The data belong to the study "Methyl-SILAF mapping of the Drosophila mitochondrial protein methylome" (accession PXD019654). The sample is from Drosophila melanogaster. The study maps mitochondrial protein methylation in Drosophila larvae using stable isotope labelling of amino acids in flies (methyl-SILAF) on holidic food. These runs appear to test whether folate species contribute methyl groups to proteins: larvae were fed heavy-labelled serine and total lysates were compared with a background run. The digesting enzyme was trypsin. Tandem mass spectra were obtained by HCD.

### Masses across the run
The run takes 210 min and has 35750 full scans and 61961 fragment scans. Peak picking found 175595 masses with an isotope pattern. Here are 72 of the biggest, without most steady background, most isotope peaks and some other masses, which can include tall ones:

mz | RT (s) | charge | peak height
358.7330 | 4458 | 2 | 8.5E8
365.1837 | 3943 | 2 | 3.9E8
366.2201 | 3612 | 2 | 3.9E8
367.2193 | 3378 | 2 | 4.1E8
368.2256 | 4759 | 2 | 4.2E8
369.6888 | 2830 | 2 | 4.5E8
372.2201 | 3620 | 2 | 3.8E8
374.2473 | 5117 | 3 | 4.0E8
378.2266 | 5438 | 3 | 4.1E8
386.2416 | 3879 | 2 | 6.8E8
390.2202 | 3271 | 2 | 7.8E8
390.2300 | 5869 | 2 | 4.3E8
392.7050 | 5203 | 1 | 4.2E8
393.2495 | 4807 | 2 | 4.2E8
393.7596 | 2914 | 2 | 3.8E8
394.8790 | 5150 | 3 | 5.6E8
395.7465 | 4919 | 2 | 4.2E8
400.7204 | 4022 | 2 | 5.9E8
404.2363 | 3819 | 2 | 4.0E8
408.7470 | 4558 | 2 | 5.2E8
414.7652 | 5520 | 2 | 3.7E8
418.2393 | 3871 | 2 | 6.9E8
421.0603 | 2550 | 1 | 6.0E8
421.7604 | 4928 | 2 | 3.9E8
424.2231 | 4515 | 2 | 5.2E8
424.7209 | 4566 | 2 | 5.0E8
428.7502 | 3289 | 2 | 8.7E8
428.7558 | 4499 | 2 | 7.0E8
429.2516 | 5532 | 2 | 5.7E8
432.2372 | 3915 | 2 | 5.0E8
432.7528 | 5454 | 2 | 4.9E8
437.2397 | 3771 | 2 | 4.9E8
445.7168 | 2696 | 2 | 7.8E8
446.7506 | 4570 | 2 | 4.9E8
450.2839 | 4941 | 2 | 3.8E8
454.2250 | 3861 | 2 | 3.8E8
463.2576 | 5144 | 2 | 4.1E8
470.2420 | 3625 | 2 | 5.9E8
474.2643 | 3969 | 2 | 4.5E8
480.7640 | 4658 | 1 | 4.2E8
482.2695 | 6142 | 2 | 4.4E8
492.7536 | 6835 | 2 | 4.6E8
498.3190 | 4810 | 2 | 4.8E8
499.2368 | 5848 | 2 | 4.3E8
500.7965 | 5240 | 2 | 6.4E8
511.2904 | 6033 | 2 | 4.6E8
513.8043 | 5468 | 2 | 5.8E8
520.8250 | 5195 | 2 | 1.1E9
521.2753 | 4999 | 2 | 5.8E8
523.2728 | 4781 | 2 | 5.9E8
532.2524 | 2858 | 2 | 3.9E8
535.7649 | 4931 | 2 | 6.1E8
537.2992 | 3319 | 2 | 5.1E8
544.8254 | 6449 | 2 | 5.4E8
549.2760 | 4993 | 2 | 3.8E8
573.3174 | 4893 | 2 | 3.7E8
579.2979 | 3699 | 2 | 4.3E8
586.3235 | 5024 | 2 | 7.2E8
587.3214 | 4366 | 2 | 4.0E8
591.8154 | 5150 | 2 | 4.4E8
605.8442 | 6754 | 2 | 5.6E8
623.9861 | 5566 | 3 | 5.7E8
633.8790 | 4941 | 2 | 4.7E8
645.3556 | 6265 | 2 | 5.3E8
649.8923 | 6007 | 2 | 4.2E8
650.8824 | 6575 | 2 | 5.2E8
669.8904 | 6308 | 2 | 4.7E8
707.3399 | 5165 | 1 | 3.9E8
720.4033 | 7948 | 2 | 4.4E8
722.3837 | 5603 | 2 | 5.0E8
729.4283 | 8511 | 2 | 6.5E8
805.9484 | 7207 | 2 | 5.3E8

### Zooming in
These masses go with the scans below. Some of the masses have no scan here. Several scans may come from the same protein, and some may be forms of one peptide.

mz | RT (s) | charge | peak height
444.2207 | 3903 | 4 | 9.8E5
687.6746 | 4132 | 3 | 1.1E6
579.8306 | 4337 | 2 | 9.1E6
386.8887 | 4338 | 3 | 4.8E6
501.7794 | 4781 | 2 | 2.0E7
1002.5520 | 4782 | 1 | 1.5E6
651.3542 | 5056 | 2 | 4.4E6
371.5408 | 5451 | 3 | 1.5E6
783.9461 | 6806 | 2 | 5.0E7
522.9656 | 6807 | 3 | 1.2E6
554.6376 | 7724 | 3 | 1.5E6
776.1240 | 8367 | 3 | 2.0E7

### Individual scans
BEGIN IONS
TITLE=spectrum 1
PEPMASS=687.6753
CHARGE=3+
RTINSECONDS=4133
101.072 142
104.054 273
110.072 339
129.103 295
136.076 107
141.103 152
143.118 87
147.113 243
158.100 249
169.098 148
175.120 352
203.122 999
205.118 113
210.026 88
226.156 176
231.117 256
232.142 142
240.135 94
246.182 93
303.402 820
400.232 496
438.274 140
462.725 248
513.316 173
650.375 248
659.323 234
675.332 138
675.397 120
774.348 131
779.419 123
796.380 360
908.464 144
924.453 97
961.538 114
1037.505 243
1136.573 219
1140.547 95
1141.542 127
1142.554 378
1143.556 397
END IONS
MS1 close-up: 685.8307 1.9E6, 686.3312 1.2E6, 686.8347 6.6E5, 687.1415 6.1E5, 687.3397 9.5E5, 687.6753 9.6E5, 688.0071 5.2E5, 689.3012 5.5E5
Assignments: 175.120: y1; 400.232: y3; 513.316: y4; 650.375: y5; 779.419: y6; 908.464: y7; 1037.505: y8; 1136.573: y9; 659.323: b5; 796.380: b6; 462.725: b7++; 774.348: b12++; 101.072: imm(Q); 104.054: imm(M); 110.072: imm(H)
Peptide call: MREIEHQVEEEHLPQR picked at isotope +1
Confidence: 0.99

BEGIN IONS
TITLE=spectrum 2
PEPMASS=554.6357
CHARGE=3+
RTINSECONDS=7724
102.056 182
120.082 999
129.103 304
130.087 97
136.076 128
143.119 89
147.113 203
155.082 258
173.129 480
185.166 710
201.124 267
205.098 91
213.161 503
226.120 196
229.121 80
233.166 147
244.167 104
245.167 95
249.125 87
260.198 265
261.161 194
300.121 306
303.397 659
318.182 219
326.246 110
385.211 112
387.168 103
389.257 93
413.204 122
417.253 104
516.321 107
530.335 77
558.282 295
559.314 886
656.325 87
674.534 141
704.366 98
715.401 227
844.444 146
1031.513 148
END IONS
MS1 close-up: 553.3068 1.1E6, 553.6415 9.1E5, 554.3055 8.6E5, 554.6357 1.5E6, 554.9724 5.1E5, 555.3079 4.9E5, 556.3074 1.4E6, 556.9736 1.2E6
Assignments: 147.113: y1; 260.198: y2; 559.314: y5; 715.401: y7; 844.444: y8; 201.124: b2; 704.366: b7; 129.103: y1-H2O; 130.087: y1-NH3; 173.129: a2; 185.166: LV-CO internal; 213.161: LV internal; 229.121: VE internal; 300.121: PSD internal; 413.204: PSDL internal; 102.056: imm(E); 120.082: imm(F)
Peptide call: SLVEFAGLEGVPSDLK picked at isotope +1
Confidence: 0.90

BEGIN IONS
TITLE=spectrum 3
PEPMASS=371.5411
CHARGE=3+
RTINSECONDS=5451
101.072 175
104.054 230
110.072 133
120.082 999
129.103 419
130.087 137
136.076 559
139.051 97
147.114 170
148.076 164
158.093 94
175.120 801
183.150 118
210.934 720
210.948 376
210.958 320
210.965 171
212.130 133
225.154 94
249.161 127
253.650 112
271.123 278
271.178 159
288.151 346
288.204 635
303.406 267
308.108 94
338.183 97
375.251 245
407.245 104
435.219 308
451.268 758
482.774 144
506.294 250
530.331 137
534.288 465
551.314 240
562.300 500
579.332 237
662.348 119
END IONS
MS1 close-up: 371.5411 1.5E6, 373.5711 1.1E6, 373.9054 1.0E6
Assignments: 175.120: y1; 288.204: y2; 451.268: y3; 579.332: y4; 288.151: b2; 435.219: b3; 534.288: b4; 662.348: b5; 158.093: y1-NH3; 271.178: y2-NH3; 562.300: y4-NH3; 482.774: y7-NH3++; 271.123: b2-NH3; 506.294: a4; 101.072: imm(Q); 104.054: imm(M); 120.082: imm(F); 136.076: imm(Y)
Peptide call: MRFVQYLR
Confidence: 0.99

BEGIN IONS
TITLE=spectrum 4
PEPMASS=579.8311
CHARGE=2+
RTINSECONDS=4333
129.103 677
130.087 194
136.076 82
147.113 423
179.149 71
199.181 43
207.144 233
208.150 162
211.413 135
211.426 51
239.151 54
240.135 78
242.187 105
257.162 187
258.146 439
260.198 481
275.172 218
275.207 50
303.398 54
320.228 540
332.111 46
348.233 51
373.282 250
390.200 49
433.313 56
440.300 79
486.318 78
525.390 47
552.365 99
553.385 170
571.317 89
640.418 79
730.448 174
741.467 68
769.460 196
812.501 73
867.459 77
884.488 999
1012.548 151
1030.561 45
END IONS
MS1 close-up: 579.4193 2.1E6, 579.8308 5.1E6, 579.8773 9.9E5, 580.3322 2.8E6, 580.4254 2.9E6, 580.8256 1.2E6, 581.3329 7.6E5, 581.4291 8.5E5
Assignments: 147.113: y1; 275.172: y2; 390.200: y3; 440.300: b4; 553.385: b5; 640.418: b6; 769.460: b7; 884.488: b8; 1012.548: b9; 129.103: y1-H2O; 130.087: y1-NH3; 257.162: y2-H2O; 258.146: y2-NH3; 867.459: b8-NH3; 525.390: a5; 741.467: a7; 571.317: parent-NH3++; 332.111: SED internal
Peptide call: RLGLLSEDQK
Confidence: 0.99

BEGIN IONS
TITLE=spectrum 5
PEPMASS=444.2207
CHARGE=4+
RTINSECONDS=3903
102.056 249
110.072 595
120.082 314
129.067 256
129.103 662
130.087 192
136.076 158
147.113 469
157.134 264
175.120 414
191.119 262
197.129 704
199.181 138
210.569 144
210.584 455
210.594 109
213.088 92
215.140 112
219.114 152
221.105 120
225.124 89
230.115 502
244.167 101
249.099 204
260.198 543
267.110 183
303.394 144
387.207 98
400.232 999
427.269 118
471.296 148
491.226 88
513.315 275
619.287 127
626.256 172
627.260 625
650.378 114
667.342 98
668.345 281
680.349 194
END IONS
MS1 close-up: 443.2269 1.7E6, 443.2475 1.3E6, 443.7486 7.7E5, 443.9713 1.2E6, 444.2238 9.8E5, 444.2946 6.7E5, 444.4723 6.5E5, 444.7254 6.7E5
Assignments: 175.120: y1; 400.232: y3; 513.315: y4; 650.378: y5; 225.124: b2-H2O; 491.226: b4-H2O; 619.287: b5-H2O; 102.056: a1; 215.140: a2; 110.072: imm(H)
Peptide call: EIEHQVEEEHLPQR picked at isotope +1
Confidence: 0.85

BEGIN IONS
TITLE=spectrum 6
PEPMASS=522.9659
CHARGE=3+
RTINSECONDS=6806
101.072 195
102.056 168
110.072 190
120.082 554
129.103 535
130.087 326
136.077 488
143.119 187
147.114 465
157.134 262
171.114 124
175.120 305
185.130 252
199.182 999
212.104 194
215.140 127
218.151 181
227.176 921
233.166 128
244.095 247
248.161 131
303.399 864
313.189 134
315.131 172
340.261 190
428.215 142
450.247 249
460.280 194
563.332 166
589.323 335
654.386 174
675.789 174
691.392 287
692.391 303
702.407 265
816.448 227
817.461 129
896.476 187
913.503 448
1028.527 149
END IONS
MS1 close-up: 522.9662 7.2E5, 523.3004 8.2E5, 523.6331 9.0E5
Assignments: 147.114: y1; 218.151: y2; 460.280: y4; 589.323: y5; 702.407: y6; 816.448: y7; 913.503: y8; 1028.527: y9; 227.176: b2; 340.261: b3; 654.386: b6; 129.103: y1-H2O; 130.087: y1-NH3; 896.476: y8-NH3; 199.182: a2; 157.134: IA-CO internal; 185.130: IA internal; 212.104: PN internal; 244.095: QD internal; 313.189: IAQ internal; 315.131: AQD internal; 428.215: IAQD internal; 101.072: imm(Q); 102.056: imm(E)
Peptide call: ILIAQDPNLEELAK
Confidence: 0.99

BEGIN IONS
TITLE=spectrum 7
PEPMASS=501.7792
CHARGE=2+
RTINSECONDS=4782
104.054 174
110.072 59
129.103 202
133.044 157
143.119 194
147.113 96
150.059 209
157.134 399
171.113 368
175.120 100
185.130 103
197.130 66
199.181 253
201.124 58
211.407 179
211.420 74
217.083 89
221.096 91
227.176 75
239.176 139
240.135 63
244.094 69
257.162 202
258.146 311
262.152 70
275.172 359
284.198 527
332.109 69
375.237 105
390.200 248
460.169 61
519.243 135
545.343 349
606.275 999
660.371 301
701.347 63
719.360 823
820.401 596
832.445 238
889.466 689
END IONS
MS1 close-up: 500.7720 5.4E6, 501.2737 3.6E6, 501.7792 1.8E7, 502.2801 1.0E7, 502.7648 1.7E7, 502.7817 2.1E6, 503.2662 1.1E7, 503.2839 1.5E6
Compared with scan 4, this peptide measures about 156.10 Da lighter. Shared peaks include that scan's y1, y2 and y3. Shifted by that mass: scan 4's b4 to 284.198 (b3 here).
Assignments: 147.113: y1; 275.172: y2; 390.200: y3; 519.243: y4; 606.275: y5; 719.360: y6; 832.445: y7; 889.466: y8; 171.113: b2; 284.198: b3; 129.103: y1-H2O; 257.162: y2-H2O; 258.146: y2-NH3; 701.347: y6-H2O; 143.119: a2; 199.181: LL-CO internal; 201.124: LS internal; 217.083: SE internal; 227.176: LL internal; 244.094: DQ internal; 332.109: SED internal; 460.169: SEDQ internal
Peptide call: LGLLSEDQK
Confidence: 0.99

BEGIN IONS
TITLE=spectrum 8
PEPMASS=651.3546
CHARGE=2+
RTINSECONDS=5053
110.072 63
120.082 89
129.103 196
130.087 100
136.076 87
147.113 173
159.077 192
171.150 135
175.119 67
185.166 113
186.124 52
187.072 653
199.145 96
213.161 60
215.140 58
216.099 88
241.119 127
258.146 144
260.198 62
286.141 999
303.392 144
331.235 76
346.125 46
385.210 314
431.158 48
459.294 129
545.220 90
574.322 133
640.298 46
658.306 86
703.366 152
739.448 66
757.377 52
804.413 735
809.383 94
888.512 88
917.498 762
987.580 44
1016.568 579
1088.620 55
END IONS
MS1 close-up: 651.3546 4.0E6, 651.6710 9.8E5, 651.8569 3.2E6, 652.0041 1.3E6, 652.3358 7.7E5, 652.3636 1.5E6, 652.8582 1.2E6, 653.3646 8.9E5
Assignments: 147.113: y1; 260.198: y2; 331.235: y3; 459.294: y4; 574.322: y5; 703.366: y6; 804.413: y7; 917.498: y8; 1016.568: y9; 187.072: b2; 286.141: b3; 385.210: b4; 129.103: y1-H2O; 130.087: y1-NH3; 159.077: a2; 258.146: a3; 171.150: VV-CO internal; 185.166: VI-CO internal; 199.145: VV internal; 213.161: VI internal; 215.140: IT internal; 346.125: TED internal
Peptide call: DAVVITEDQALK
Confidence: 0.99

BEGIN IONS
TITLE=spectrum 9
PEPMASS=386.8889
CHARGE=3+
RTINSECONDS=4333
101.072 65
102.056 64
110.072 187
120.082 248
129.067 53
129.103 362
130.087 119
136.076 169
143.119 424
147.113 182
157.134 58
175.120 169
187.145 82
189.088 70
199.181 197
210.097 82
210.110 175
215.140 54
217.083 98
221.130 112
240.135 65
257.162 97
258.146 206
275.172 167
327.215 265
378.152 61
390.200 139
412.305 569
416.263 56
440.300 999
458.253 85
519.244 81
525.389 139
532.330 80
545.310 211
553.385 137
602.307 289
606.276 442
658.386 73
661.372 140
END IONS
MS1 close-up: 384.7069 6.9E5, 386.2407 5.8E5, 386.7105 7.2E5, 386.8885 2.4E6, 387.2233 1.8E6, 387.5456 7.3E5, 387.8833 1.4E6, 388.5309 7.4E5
The same neutral mass as scan 4, in a different charge state and at about the same time. Recurring here: that scan's b4, b5, y1, y2 and y3.
Assignments: 147.113: y1; 275.172: y2; 390.200: y3; 519.244: y4; 606.276: y5; 327.215: b3; 440.300: b4; 553.385: b5; 129.103: y1-H2O; 130.087: y1-NH3; 257.162: y2-H2O; 258.146: y2-NH3; 412.305: a4; 525.389: a5; 101.072: imm(Q); 102.056: imm(E)
Peptide call: RLGLLSEDQK
Confidence: 0.99

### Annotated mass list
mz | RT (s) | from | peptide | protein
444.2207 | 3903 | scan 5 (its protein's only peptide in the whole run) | EIEHQVEEEHLPQR picked at isotope +1 | Tmem126 (rests on one peptide)
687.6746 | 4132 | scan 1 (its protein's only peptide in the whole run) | MREIEHQVEEEHLPQR picked at isotope +1 | Tmem126 (rests on one peptide)
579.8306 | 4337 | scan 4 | RLGLLSEDQK | GH23390p (Q95SI7)
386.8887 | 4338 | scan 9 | RLGLLSEDQK | GH23390p (Q95SI7)
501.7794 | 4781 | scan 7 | LGLLSEDQK | GH23390p (Q95SI7)
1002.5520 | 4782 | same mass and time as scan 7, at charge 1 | LGLLSEDQK | GH23390p (Q95SI7)
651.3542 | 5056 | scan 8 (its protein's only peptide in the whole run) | DAVVITEDQALK | Tmem126 (rests on one peptide)
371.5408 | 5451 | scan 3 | MRFVQYLR | GH23390p (Q95SI7)
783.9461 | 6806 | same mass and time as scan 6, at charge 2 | ILIAQDPNLEELAK | GH23390p (Q95SI7)
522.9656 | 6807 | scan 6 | ILIAQDPNLEELAK | GH23390p (Q95SI7)
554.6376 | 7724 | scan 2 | SLVEFAGLEGVPSDLK picked at isotope +1 | GH23390p (Q95SI7)
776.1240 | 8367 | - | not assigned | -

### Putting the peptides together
- Scans 1, 5 and 8: 3 peptides of Transmembrane protein 126 (Tmem126, Q9VLM7). These scans cover residues 14-25 and 205-220 of its 223 residues.
- Scans 2, 3, 4, 6, 7 and 9: 5 peptides of GH23390p (Dmel\CG6028, Q95SI7). These scans cover residues 6-13 and 20-59 of its 293 residues.